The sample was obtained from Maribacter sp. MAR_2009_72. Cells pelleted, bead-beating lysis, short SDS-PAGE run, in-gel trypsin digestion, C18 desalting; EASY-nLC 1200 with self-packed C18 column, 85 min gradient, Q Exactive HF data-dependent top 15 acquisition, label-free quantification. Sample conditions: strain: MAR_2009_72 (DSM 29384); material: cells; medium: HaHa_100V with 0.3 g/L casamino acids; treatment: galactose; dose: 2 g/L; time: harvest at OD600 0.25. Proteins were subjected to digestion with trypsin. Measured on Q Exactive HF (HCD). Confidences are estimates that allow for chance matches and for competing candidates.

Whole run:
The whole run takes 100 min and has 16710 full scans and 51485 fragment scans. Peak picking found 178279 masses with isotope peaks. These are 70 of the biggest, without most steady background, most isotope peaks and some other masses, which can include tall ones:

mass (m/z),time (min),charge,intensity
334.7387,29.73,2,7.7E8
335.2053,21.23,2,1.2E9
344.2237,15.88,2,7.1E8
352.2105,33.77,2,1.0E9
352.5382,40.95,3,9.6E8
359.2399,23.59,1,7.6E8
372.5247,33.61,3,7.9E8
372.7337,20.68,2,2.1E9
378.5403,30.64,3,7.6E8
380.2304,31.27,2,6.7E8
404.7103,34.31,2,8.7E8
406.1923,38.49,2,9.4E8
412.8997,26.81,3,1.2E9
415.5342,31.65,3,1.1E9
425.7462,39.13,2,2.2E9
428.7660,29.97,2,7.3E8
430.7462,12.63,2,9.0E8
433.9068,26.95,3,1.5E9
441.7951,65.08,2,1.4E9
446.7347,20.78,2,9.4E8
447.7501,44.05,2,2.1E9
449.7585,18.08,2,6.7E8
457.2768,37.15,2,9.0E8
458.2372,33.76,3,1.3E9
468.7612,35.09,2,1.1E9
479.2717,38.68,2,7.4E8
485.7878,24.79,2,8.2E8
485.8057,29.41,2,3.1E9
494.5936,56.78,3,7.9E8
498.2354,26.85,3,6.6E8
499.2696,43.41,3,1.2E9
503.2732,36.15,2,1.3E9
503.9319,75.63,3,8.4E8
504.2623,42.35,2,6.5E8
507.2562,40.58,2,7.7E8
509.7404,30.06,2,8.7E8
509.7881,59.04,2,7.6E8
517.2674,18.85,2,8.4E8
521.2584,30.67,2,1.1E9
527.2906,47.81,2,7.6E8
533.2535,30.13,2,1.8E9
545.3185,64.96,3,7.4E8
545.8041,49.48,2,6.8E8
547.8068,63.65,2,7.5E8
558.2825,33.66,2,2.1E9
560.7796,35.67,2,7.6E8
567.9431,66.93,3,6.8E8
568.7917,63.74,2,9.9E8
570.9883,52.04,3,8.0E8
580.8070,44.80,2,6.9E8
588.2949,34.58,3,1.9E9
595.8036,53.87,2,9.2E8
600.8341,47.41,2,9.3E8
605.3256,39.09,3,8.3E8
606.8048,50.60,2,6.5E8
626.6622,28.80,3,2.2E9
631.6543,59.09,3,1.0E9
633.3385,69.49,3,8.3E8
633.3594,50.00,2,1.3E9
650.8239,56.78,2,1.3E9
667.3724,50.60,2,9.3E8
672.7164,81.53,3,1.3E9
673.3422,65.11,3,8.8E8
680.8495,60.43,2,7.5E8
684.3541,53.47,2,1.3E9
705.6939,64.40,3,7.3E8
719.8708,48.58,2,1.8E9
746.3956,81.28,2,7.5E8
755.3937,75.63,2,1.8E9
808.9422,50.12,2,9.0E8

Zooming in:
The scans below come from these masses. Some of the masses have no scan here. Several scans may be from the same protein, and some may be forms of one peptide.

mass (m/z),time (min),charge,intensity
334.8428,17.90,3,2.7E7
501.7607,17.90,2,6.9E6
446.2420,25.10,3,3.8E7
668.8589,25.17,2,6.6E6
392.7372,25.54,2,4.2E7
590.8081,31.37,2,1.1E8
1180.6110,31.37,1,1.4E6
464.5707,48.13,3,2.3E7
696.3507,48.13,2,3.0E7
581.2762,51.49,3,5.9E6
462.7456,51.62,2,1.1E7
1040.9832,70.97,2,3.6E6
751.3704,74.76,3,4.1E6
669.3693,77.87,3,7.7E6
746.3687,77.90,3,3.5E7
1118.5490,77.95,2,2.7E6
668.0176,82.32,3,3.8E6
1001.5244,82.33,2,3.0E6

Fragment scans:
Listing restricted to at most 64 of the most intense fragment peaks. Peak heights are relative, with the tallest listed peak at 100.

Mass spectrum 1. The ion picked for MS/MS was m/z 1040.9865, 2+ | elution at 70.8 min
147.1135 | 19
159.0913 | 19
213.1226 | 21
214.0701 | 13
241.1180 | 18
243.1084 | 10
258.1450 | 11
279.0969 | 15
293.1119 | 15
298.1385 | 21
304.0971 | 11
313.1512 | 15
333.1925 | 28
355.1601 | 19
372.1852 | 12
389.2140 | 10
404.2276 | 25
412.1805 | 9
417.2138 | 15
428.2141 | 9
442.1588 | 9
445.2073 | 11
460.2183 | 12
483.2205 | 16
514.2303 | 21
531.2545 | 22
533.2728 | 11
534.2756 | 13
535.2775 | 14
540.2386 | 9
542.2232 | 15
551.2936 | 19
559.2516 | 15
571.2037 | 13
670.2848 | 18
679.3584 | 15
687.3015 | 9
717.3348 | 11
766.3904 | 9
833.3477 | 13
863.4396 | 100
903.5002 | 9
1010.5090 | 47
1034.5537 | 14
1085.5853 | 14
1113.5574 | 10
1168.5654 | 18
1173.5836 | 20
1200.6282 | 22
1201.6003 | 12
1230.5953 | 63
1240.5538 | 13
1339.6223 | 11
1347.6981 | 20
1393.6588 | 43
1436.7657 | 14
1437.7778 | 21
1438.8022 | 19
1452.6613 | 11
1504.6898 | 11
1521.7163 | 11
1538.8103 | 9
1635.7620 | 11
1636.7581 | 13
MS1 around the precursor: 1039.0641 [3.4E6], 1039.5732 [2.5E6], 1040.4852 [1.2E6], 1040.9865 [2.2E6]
Candidates:
1. YDYEYFN[Deamidated]GGVLQEINQK, 80%
Fragment assignments: y(1) 147.1135, y(3) 389.2140, y(10) 1085.5853, y(11) 1200.6282, y(12) 1347.6981, b(2) 279.0969, b(3) 442.1588, b(4) 571.2037, y(2)-NH3 258.1450, y(3)-NH3 372.1852

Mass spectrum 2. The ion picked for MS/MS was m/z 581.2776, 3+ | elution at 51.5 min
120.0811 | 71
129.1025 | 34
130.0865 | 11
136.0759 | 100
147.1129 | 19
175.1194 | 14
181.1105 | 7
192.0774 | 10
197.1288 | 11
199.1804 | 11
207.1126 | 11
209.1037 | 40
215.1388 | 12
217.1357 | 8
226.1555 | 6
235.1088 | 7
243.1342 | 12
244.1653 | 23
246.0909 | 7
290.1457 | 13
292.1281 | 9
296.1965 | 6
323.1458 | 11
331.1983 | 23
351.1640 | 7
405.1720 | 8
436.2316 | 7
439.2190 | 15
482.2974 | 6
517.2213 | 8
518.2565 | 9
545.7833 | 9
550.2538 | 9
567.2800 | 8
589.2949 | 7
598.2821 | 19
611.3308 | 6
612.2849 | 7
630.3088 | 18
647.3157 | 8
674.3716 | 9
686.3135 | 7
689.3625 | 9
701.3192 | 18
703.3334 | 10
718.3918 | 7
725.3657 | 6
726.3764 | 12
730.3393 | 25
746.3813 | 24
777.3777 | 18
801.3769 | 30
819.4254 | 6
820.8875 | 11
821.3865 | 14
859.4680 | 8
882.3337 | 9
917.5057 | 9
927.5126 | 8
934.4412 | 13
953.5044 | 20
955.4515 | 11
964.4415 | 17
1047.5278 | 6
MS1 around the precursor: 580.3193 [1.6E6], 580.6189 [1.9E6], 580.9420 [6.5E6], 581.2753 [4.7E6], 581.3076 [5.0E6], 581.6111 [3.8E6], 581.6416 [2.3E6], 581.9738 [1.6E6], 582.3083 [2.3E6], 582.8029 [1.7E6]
Candidates:
1. SKADDLFYAYQYEK picked at isotope +1, 99%
Fragment assignments: y(1) 147.1129, y(3) 439.2190, y(4) 567.2800, y(5) 730.3393, y(6) 801.3769, y(7) 964.4415, b(5) 517.2213, b(6) 630.3088, b(7) 777.3777, y(1)-H2O 129.1025, y(1)-NH3 130.0865, y(4)-NH3 550.2538, Imm-F 120.0811, Imm-Y 136.0759

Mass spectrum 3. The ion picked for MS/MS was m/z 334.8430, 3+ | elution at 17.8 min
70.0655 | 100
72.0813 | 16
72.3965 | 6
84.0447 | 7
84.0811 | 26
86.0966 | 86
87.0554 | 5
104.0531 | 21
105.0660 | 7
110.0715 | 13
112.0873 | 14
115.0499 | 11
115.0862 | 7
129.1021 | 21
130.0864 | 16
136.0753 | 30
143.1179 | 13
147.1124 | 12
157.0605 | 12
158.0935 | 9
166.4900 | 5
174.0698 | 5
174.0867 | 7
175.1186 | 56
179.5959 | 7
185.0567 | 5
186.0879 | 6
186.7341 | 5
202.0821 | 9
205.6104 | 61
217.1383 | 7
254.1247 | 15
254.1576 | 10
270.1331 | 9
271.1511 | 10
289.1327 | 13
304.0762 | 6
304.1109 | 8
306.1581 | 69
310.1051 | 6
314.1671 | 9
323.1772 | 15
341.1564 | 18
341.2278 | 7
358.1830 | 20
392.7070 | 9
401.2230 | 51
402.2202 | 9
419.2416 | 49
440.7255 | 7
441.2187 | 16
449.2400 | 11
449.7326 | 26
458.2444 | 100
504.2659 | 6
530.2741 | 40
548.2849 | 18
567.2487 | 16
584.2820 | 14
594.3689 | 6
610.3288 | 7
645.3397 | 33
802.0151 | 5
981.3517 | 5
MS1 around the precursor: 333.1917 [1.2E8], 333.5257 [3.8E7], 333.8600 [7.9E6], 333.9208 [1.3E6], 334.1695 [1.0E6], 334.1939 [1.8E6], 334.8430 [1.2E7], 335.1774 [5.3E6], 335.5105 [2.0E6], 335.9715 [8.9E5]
Candidates:
1. SNRPELMR, 99%
Fragment assignments: y(1) 175.1186, y(2) 306.1581, y(3) 419.2416, y(4) 548.2849, y(5) 645.3397, y(5) 2+ 323.1772, y(6) 2+ 401.2230, y(7) 2+ 458.2444, b(2) 202.0821, b(3) 358.1830, b(3) 2+ 179.5959, b(5) 584.2820, y(1)-NH3 158.0935, y(2)-NH3 289.1327, y(3)-NH3 402.2202, y(4)-H2O 530.2741, y(5)-H2O 2+ 314.1671, y(6)-NH3 2+ 392.7070, y(7)-H2O 2+ 449.2400, y(7)-NH3 2+ 449.7326, b(2)-NH3 185.0567, b(3)-NH3 341.1564, b(5)-NH3 567.2487, a(2) 174.0867, internal NR 271.1511, Imm-P 70.0655, Imm-E-H2O 84.0447, Imm-L/I 86.0966, Imm-N 87.0554, Imm-M 104.0531, Imm-R-NH3 112.0873

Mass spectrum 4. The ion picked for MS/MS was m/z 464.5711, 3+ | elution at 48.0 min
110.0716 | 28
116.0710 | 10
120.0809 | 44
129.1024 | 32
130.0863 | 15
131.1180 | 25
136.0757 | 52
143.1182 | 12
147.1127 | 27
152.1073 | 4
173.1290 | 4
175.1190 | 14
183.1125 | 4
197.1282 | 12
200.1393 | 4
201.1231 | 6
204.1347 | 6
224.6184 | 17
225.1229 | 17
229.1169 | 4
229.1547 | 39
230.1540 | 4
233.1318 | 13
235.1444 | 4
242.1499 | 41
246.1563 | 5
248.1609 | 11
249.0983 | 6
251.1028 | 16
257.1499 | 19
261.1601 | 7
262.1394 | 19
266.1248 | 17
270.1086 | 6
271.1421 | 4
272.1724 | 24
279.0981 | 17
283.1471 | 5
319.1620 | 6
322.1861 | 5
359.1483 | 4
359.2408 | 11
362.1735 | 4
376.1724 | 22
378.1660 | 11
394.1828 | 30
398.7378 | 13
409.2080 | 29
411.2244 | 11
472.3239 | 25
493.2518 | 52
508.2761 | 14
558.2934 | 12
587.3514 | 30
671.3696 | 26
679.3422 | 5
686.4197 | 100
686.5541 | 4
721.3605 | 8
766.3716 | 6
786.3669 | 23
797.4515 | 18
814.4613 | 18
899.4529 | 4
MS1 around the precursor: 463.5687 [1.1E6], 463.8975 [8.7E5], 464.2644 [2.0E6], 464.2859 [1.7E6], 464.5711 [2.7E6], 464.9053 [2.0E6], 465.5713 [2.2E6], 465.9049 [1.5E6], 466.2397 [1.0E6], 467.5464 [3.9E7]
Candidates:
1. HQQVIDYVFDK, 99%
Fragment assignments: y(1) 147.1127, y(2) 262.1394, y(3) 409.2080, y(4) 508.2761, y(6) 786.3669, y(7) 899.4529, b(2) 266.1248, b(3) 394.1828, b(4) 493.2518, b(6) 721.3605, y(1)-H2O 129.1024, y(1)-NH3 130.0863, b(2)-NH3 249.0983, b(3)-H2O 376.1724, internal VFD 362.1735, internal DYV 378.1660, Imm-H 110.0716, Imm-F 120.0809, Imm-Y 136.0757

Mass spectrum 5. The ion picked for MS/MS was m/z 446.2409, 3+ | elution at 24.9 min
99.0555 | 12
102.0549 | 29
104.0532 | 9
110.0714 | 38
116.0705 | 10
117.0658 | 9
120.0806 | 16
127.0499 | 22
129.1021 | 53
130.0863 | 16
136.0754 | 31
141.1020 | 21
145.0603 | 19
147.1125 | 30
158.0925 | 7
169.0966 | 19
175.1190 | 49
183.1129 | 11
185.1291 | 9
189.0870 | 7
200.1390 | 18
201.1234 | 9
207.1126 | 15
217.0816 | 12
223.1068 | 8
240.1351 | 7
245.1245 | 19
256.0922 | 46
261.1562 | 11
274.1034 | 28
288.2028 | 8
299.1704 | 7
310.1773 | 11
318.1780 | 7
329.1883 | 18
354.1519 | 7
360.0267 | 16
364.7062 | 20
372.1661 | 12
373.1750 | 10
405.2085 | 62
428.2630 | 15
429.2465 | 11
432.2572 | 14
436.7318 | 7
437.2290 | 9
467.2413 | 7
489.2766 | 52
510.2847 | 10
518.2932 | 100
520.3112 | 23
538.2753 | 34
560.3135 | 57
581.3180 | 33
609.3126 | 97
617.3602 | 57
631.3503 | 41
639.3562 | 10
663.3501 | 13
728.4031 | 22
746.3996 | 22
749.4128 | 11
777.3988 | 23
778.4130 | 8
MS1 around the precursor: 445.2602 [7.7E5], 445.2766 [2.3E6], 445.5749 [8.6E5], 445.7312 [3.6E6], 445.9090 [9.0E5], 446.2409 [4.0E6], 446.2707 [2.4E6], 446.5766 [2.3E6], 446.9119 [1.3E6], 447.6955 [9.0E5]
Candidates:
1. RFYAAPAAGSAVR, 99%
Fragment assignments: y(1) 175.1190, y(4) 432.2572, y(5) 489.2766, y(6) 560.3135, y(7) 631.3503, y(8) 728.4031, y(8) 2+ 364.7062, b(3) 467.2413, b(4) 538.2753, b(5) 609.3126, b(7) 777.3988, y(1)-NH3 158.0925, a(4) 510.2847, a(5) 581.3180, internal AAP 240.1351, Imm-F 120.0806, Imm-Y 136.0754

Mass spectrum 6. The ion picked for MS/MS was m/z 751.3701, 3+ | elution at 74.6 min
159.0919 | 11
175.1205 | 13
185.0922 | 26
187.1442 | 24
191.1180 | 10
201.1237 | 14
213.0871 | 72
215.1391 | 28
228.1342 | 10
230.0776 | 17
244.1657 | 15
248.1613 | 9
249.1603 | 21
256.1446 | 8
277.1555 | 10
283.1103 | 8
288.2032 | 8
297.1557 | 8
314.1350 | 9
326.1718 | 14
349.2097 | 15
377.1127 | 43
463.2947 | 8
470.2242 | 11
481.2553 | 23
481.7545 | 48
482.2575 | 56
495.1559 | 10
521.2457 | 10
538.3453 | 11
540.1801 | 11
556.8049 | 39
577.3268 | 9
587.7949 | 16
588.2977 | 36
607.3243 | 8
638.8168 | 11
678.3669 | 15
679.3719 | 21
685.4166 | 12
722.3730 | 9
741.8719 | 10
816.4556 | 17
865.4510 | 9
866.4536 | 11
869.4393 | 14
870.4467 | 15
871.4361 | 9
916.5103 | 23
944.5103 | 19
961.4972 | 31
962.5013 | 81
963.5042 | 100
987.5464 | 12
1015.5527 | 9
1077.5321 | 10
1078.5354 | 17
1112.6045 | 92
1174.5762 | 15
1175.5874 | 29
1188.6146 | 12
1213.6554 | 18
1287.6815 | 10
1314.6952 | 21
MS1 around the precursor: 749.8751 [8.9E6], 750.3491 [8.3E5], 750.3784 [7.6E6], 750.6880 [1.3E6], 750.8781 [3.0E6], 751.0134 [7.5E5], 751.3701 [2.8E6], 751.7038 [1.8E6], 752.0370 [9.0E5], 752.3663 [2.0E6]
Candidates:
1. DNM[Oxidation]YIADVTTPAQMFHILR, 99%
Fragment assignments: y(1) 175.1205, y(2) 288.2032, y(4) 538.3453, y(5) 685.4166, y(6) 816.4556, y(7) 944.5103, y(8) 1015.5527, y(9) 1112.6045, y(9) 2+ 556.8049, y(10) 1213.6554, y(10) 2+ 607.3243, y(11) 1314.6952, b(2) 230.0776, b(3) 377.1127, b(4) 540.1801, internal PAQ 297.1557

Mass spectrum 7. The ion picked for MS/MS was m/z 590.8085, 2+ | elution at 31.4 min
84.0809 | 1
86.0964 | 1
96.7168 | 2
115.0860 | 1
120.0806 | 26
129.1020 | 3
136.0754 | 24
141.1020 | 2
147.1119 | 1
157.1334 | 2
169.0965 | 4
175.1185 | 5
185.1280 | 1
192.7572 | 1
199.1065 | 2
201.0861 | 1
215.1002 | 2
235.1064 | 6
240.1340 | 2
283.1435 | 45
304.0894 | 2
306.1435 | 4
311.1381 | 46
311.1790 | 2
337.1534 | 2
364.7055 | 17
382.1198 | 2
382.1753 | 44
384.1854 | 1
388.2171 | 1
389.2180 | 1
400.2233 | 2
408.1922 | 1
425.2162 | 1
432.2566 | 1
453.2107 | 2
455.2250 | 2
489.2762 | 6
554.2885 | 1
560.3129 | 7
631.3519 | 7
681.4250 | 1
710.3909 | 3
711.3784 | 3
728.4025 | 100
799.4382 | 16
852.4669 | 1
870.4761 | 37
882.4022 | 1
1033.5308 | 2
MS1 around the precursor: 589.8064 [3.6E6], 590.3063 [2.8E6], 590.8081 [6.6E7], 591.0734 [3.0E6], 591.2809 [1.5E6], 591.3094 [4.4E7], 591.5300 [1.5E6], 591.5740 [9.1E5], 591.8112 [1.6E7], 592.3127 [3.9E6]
Compared with scan 5, this peptide measures about 156.10 Da lighter. The peaks in common include scan 5's y(1), y(4), y(5), y(6), y(7), y(8) and y(8) 2+. Shifted by that mass: scan 5's b(3) to 311.1381 (b(2) here), b(4) to 382.1753 (b(3) here), b(5) to 453.2107 (b(4) here).
Candidates:
1. FYAAPAAGSAVR, 99%
Fragment assignments: y(1) 175.1185, y(4) 432.2566, y(5) 489.2762, y(6) 560.3129, y(7) 631.3519, y(8) 728.4025, y(8) 2+ 364.7055, y(9) 799.4382, y(9) 2+ 400.2233, y(10) 870.4761, y(11) 1033.5308, b(2) 311.1381, b(3) 382.1753, b(4) 453.2107, y(8)-H2O 710.3909, y(8)-NH3 711.3784, y(10)-H2O 852.4669, a(2) 283.1435, a(4) 425.2162, internal AP-CO 141.1020, internal AP 169.0965, internal YA 235.1064, internal AAP 240.1340, internal YAA 306.1435, internal PAAGS 384.1854, internal PAAGSA 455.2250, Imm-F 120.0806, Imm-Y 136.0754

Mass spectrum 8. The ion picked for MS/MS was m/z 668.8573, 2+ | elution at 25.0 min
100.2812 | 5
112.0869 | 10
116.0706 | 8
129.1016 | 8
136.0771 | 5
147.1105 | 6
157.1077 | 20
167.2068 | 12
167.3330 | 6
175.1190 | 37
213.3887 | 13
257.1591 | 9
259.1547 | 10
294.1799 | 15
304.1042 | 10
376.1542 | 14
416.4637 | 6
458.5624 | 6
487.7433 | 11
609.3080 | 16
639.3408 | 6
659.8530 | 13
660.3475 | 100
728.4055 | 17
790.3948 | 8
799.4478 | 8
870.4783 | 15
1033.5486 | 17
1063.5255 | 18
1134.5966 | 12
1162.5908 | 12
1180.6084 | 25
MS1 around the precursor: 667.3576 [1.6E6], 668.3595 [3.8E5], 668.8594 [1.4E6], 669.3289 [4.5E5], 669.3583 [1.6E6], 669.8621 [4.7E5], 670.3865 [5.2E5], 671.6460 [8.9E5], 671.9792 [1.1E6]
Same neutral mass as scan 5, in a different charge state and at about the same time. Shared peaks include that scan's b(5), y(1) and y(8).
Candidates:
1. RFYAAPAAGSAVR, 99%
Fragment assignments: y(1) 175.1190, y(8) 728.4055, y(9) 799.4478, y(10) 870.4783, y(11) 1033.5486, y(12) 1180.6084, b(5) 609.3080, b(11) 1063.5255, b(12) 1162.5908, y(1)-H2O 157.1077, y(2)-NH3 257.1591, b(10)-H2O 2+ 487.7433, a(12) 1134.5966, precursor-H2O 2+ 659.8530, precursor-NH3 2+ 660.3475, Imm-R-NH3 112.0869, Imm-Y 136.0771

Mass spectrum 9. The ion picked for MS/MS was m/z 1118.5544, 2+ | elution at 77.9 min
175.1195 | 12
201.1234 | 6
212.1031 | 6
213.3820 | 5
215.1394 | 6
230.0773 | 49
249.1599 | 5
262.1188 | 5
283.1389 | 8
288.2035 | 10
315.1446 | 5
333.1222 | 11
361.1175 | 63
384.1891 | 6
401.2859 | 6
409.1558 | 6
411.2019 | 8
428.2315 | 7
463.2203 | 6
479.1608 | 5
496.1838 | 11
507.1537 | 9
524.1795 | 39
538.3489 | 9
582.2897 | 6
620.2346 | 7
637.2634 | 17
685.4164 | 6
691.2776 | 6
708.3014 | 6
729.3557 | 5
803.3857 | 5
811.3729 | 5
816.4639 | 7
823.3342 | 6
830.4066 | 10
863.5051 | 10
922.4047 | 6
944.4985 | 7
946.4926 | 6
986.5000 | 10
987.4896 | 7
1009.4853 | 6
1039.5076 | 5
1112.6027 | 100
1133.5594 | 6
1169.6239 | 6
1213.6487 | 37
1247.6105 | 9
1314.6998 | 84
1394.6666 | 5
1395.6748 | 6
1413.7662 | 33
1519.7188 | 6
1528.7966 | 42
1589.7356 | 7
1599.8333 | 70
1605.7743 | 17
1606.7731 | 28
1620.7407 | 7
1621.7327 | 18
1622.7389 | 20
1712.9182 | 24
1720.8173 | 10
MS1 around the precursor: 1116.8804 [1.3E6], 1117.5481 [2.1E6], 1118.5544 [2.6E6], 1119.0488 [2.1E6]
Compared with scan 6, this peptide measures about 15.99 Da lighter. The peaks in common include scan 6's y(1), y(2), y(4), y(5), y(6), y(9), y(10) and y(11). Moved by the same mass: scan 6's b(3) to 361.1175, b(4) to 524.1795.
Candidates:
1. DNMYIADVTTPAQMFHILR, 90%
Fragment assignments: y(1) 175.1195, y(2) 288.2035, y(3) 401.2859, y(4) 538.3489, y(5) 685.4164, y(6) 816.4639, y(9) 1112.6027, y(10) 1213.6487, y(11) 1314.6998, y(12) 1413.7662, y(13) 1528.7966, y(14) 1599.8333, y(15) 1712.9182, b(2) 230.0773, b(3) 361.1175, b(4) 524.1795, b(5) 637.2634, b(6) 708.3014, b(7) 823.3342, b(8) 922.4047, b(4)-NH3 507.1537, b(5)-NH3 620.2346, b(6)-NH3 691.2776, a(3) 333.1222, a(4) 496.1838, internal VT 201.1234, internal NMY 409.1558, internal YIAD 463.2203

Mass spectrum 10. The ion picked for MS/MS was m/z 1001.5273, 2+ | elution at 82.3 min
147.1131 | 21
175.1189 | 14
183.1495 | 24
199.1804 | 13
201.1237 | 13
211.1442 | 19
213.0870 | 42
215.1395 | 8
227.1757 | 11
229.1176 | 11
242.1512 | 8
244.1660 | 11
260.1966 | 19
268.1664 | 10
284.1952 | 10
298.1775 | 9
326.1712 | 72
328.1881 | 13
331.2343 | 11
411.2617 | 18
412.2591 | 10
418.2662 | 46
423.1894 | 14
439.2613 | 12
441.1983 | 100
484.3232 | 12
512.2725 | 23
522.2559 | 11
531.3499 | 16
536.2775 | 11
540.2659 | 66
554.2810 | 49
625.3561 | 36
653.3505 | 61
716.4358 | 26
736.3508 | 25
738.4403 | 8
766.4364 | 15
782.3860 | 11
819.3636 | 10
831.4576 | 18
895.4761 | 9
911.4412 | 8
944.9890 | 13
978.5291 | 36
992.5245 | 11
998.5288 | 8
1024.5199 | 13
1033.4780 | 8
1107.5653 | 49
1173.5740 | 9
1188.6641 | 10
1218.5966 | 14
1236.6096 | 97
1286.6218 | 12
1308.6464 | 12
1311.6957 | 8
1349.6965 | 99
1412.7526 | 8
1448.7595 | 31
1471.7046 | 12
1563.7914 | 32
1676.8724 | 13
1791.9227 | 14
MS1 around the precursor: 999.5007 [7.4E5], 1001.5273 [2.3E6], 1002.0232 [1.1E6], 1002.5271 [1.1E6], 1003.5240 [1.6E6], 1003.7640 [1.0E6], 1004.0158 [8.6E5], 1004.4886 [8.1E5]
Candidates:
1. IPDLDVIEEFDNAISAIK, 99%
Fragment assignments: y(1) 147.1131, y(2) 260.1966, y(3) 331.2343, y(4) 418.2662, y(5) 531.3499, y(7) 716.4358, y(8) 831.4576, y(9) 978.5291, y(10) 1107.5653, y(11) 1236.6096, y(12) 1349.6965, y(13) 1448.7595, y(14) 1563.7914, y(15) 1676.8724, y(17) 2+ 944.9890, b(2) 211.1442, b(3) 326.1712, b(5) 554.2810, b(6) 653.3505, b(7) 766.4364, b(8) 895.4761, b(9) 1024.5199, b(11) 1286.6218, b(13) 1471.7046, y(11)-H2O 1218.5966, b(5)-H2O 536.2775, a(2) 183.1495, a(3) 298.1775, a(6) 625.3561, a(7) 738.4403, precursor-H2O 2+ 992.5245, internal IS 201.1237, internal PD 213.0870, internal DL 229.1176, internal LDV 328.1881, internal PDLD 441.1983, internal PDLDV 540.2659

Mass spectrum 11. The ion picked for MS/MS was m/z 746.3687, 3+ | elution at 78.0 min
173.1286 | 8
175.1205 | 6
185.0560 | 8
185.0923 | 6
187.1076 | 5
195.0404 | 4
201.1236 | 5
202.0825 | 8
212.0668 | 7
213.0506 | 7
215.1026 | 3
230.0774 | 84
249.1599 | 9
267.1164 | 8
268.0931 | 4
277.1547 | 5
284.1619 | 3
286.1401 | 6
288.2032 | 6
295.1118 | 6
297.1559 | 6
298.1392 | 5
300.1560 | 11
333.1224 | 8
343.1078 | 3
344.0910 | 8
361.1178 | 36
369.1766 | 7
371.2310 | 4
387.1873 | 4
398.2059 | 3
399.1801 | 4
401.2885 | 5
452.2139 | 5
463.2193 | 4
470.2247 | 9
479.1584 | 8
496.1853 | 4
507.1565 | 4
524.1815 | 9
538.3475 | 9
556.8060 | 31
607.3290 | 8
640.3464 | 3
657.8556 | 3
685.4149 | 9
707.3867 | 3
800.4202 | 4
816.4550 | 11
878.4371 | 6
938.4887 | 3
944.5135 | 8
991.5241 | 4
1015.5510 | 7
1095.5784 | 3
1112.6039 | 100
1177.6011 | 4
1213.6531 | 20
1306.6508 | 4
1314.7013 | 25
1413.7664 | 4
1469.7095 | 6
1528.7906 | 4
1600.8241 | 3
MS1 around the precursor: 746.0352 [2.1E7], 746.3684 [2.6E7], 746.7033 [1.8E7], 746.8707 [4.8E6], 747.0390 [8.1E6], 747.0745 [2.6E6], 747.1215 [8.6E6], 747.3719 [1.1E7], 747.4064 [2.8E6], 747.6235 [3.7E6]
Candidates:
1. DNMYIADVTTPAQMFHILR picked at isotope +1, 99%
Fragment assignments: y(1) 175.1205, y(2) 288.2032, y(3) 401.2885, y(4) 538.3475, y(5) 685.4149, y(6) 816.4550, y(7) 944.5135, y(8) 1015.5510, y(9) 1112.6039, y(9) 2+ 556.8060, y(10) 1213.6531, y(10) 2+ 607.3290, y(11) 1314.7013, y(11) 2+ 657.8556, y(12) 1413.7664, y(12) 2+ 707.3867, y(13) 1528.7906, y(14) 2+ 800.4202, y(16) 2+ 938.4887, b(2) 230.0774, b(3) 361.1178, b(4) 524.1815, y(9)-NH3 1095.5784, b(2)-H2O 212.0668, b(2)-NH3 213.0506, b(3)-H2O 343.1078, b(3)-NH3 344.0910, b(4)-NH3 507.1565, a(2) 202.0825, a(3) 333.1224, a(4) 496.1853, internal VT-CO 173.1286, internal DV-CO 187.1076, internal VT 201.1236, internal DV 215.1026, internal YI-CO 249.1599, internal MY-CO 267.1164, internal YI 277.1547, internal ADV 286.1401, internal MY 295.1118, internal PAQ 297.1559, internal IAD 300.1560, internal ADVT 387.1873, internal TPAQ 398.2059, internal YIAD 463.2193

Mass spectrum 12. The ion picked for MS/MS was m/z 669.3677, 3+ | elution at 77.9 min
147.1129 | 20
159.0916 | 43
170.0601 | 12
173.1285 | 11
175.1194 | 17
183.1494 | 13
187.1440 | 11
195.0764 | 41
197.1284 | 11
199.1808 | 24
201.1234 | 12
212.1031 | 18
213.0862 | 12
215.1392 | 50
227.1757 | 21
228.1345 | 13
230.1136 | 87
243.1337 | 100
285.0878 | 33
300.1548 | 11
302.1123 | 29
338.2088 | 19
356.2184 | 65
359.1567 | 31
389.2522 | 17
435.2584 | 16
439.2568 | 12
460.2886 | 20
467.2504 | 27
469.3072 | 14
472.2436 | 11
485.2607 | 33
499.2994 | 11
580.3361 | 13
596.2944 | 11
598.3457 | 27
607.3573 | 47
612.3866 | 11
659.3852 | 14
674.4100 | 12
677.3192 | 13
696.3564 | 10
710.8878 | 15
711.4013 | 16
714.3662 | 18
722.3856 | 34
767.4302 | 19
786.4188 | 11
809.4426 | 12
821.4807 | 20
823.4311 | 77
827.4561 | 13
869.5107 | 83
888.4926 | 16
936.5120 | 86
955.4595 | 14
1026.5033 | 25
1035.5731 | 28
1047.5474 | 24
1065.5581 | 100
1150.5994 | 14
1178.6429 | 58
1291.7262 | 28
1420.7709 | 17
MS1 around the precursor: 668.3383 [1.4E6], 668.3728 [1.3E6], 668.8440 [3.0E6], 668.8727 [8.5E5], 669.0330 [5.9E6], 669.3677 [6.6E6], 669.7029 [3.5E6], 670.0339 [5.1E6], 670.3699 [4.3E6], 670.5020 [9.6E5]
Candidates:
1. TQELLELIELTDFANKK picked at isotope +1, 99%
Fragment assignments: y(1) 147.1129, y(3) 389.2522, y(4) 460.2886, y(5) 607.3573, y(6) 722.3856, y(7) 823.4311, y(8) 936.5120, y(9) 1065.5581, y(10) 1178.6429, y(11) 1291.7262, y(12) 1420.7709, y(12) 2+ 710.8878, y(13) 2+ 767.4302, y(15) 2+ 888.4926, b(2) 230.1136, b(3) 359.1567, b(4) 472.2436, b(6) 714.3662, b(7) 827.4561, y(9)-H2O 1047.5474, b(2)-H2O 212.1031, b(2)-NH3 213.0862, b(6)-H2O 696.3564, b(7)-H2O 809.4426, internal LT-CO 187.1440, internal LT-H2O 197.1284, internal LL-CO 199.1808, internal LT 215.1392, internal LL 227.1757, internal EL 243.1337, internal ELL-H2O 338.2088, internal ELL 356.2184, internal ELLE 485.2607

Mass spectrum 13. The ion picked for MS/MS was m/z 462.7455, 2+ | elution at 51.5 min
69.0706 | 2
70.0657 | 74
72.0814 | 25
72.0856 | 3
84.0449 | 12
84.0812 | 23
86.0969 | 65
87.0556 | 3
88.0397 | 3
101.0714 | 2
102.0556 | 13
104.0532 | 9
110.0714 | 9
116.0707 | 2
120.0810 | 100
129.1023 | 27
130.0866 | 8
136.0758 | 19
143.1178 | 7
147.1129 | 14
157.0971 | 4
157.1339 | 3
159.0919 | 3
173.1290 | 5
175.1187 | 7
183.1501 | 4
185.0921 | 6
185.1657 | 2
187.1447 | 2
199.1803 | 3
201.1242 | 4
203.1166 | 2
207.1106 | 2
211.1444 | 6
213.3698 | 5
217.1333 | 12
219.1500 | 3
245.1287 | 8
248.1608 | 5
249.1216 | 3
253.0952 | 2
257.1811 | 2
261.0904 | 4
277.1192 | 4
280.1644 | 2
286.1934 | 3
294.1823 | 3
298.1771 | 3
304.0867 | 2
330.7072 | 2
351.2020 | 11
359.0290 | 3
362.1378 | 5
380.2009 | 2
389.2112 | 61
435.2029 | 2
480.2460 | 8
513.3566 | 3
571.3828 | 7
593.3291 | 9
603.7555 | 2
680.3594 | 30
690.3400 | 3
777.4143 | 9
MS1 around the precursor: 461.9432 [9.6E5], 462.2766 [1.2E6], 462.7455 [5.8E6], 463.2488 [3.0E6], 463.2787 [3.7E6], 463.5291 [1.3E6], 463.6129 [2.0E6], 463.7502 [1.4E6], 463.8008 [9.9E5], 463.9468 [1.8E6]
Candidates:
1. FPSIEGFK, 99%
Fragment assignments: y(1) 147.1129, y(2) 294.1823, y(3) 351.2020, y(4) 480.2460, y(5) 593.3291, y(6) 680.3594, y(7) 777.4143, y(7) 2+ 389.2112, b(2) 245.1287, y(1)-H2O 129.1023, y(1)-NH3 130.0866, a(2) 217.1333, internal PS-CO 157.0971, internal SI-CO 173.1290, internal PS 185.0921, internal SI 201.1242, internal PSI-H2O 280.1644, internal PSI 298.1771, Imm-P 70.0657, Imm-E-H2O 84.0449, Imm-K-NH3 84.0812, Imm-L/I 86.0969, Imm-E 102.0556, Imm-F 120.0810

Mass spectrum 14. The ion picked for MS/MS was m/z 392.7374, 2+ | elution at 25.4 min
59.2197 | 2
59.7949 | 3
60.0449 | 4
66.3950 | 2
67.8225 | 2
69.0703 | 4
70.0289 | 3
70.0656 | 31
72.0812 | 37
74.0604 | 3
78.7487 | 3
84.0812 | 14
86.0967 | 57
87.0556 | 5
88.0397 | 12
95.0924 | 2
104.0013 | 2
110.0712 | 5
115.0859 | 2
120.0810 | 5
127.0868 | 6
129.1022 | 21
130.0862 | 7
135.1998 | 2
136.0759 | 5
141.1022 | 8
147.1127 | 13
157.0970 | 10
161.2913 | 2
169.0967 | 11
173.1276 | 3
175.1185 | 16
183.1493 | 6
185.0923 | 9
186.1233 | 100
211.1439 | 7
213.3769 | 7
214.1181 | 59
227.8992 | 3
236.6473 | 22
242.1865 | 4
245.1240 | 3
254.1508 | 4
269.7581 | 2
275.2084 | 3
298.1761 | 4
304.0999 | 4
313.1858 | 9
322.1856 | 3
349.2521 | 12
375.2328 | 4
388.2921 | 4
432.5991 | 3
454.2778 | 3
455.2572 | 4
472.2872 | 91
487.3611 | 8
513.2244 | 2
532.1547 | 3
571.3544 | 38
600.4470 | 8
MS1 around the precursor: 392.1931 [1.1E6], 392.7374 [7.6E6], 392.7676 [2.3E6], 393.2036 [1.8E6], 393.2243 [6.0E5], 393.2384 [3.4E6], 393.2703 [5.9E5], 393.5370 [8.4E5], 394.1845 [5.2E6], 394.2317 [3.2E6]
Candidates:
1. NVVPISR, 80%
Fragment assignments: y(1) 175.1185, y(3) 375.2328, y(4) 472.2872, y(4) 2+ 236.6473, y(5) 571.3544, b(2) 214.1181, b(3) 313.1858, y(2)-NH3 245.1240, y(4)-H2O 454.2778, y(4)-NH3 455.2572, a(1) 87.0556, a(2) 186.1233, internal PI-CO 183.1493, internal PI 211.1439, internal PIS 298.1761, Imm-S 60.0449, Imm-P 70.0656, Imm-V 72.0812, Imm-L/I 86.0967

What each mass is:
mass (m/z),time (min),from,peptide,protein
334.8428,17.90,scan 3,SNRPELMR,"DNA-binding response regulator, LytR/AlgR family (A0ABY0UKS9)"
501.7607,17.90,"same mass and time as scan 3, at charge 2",SNRPELMR,"DNA-binding response regulator, LytR/AlgR family (A0ABY0UKS9)"
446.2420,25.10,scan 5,RFYAAPAAGSAVR,oxoglutarate dehydrogenase (succinyl-transferring) (A0A223V2B4)
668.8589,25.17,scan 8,RFYAAPAAGSAVR,oxoglutarate dehydrogenase (succinyl-transferring) (A0A223V2B4)
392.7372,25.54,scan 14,NVVPISR (uncertain),"DNA-binding response regulator, LytR/AlgR family (A0ABY0UKS9), if the peptide is right"
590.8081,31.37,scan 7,FYAAPAAGSAVR,oxoglutarate dehydrogenase (succinyl-transferring) (A0A223V2B4)
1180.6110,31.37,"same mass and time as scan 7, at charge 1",FYAAPAAGSAVR,oxoglutarate dehydrogenase (succinyl-transferring) (A0A223V2B4)
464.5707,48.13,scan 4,HQQVIDYVFDK,oxoglutarate dehydrogenase (succinyl-transferring) (A0A223V2B4)
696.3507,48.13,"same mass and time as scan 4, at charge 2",HQQVIDYVFDK,oxoglutarate dehydrogenase (succinyl-transferring) (A0A223V2B4)
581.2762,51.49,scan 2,SKADDLFYAYQYEK picked at isotope +1,-
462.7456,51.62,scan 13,FPSIEGFK,-
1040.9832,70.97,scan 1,YDYEYFN[Deamidated]GGVLQEINQK (uncertain),-
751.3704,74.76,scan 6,DNM[Oxidation]YIADVTTPAQMFHILR,oxoglutarate dehydrogenase (succinyl-transferring) (A0A223V2B4)
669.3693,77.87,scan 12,TQELLELIELTDFANKK picked at isotope +1,-
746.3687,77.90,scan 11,DNMYIADVTTPAQMFHILR picked at isotope +1,oxoglutarate dehydrogenase (succinyl-transferring) (A0A223V2B4)
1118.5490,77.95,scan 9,DNMYIADVTTPAQMFHILR,oxoglutarate dehydrogenase (succinyl-transferring) (A0A223V2B4)
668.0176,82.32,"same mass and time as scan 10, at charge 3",IPDLDVIEEFDNAISAIK,"DNA-binding response regulator, LytR/AlgR family (A0ABY0UKS9)"
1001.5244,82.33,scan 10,IPDLDVIEEFDNAISAIK,"DNA-binding response regulator, LytR/AlgR family (A0ABY0UKS9)"

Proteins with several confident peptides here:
- Scans 3 and 10: 2 peptides of DNA-binding response regulator, LytR/AlgR family (SAMN05192545_2149, A0ABY0UKS9, Maribacter dokdonensis). These scans cover residues 23-40 and 224-231 of its 236 residues. Scan 14 may belong here too.
- Scans 4, 5, 6, 7, 8, 9 and 11: 4 peptides of oxoglutarate dehydrogenase (succinyl-transferring) (CJ263_04480, A0A223V2B4, Maribacter cobaltidurans). These scans cover residues 739-757, 895-907 and 912-922 of its 934 residues.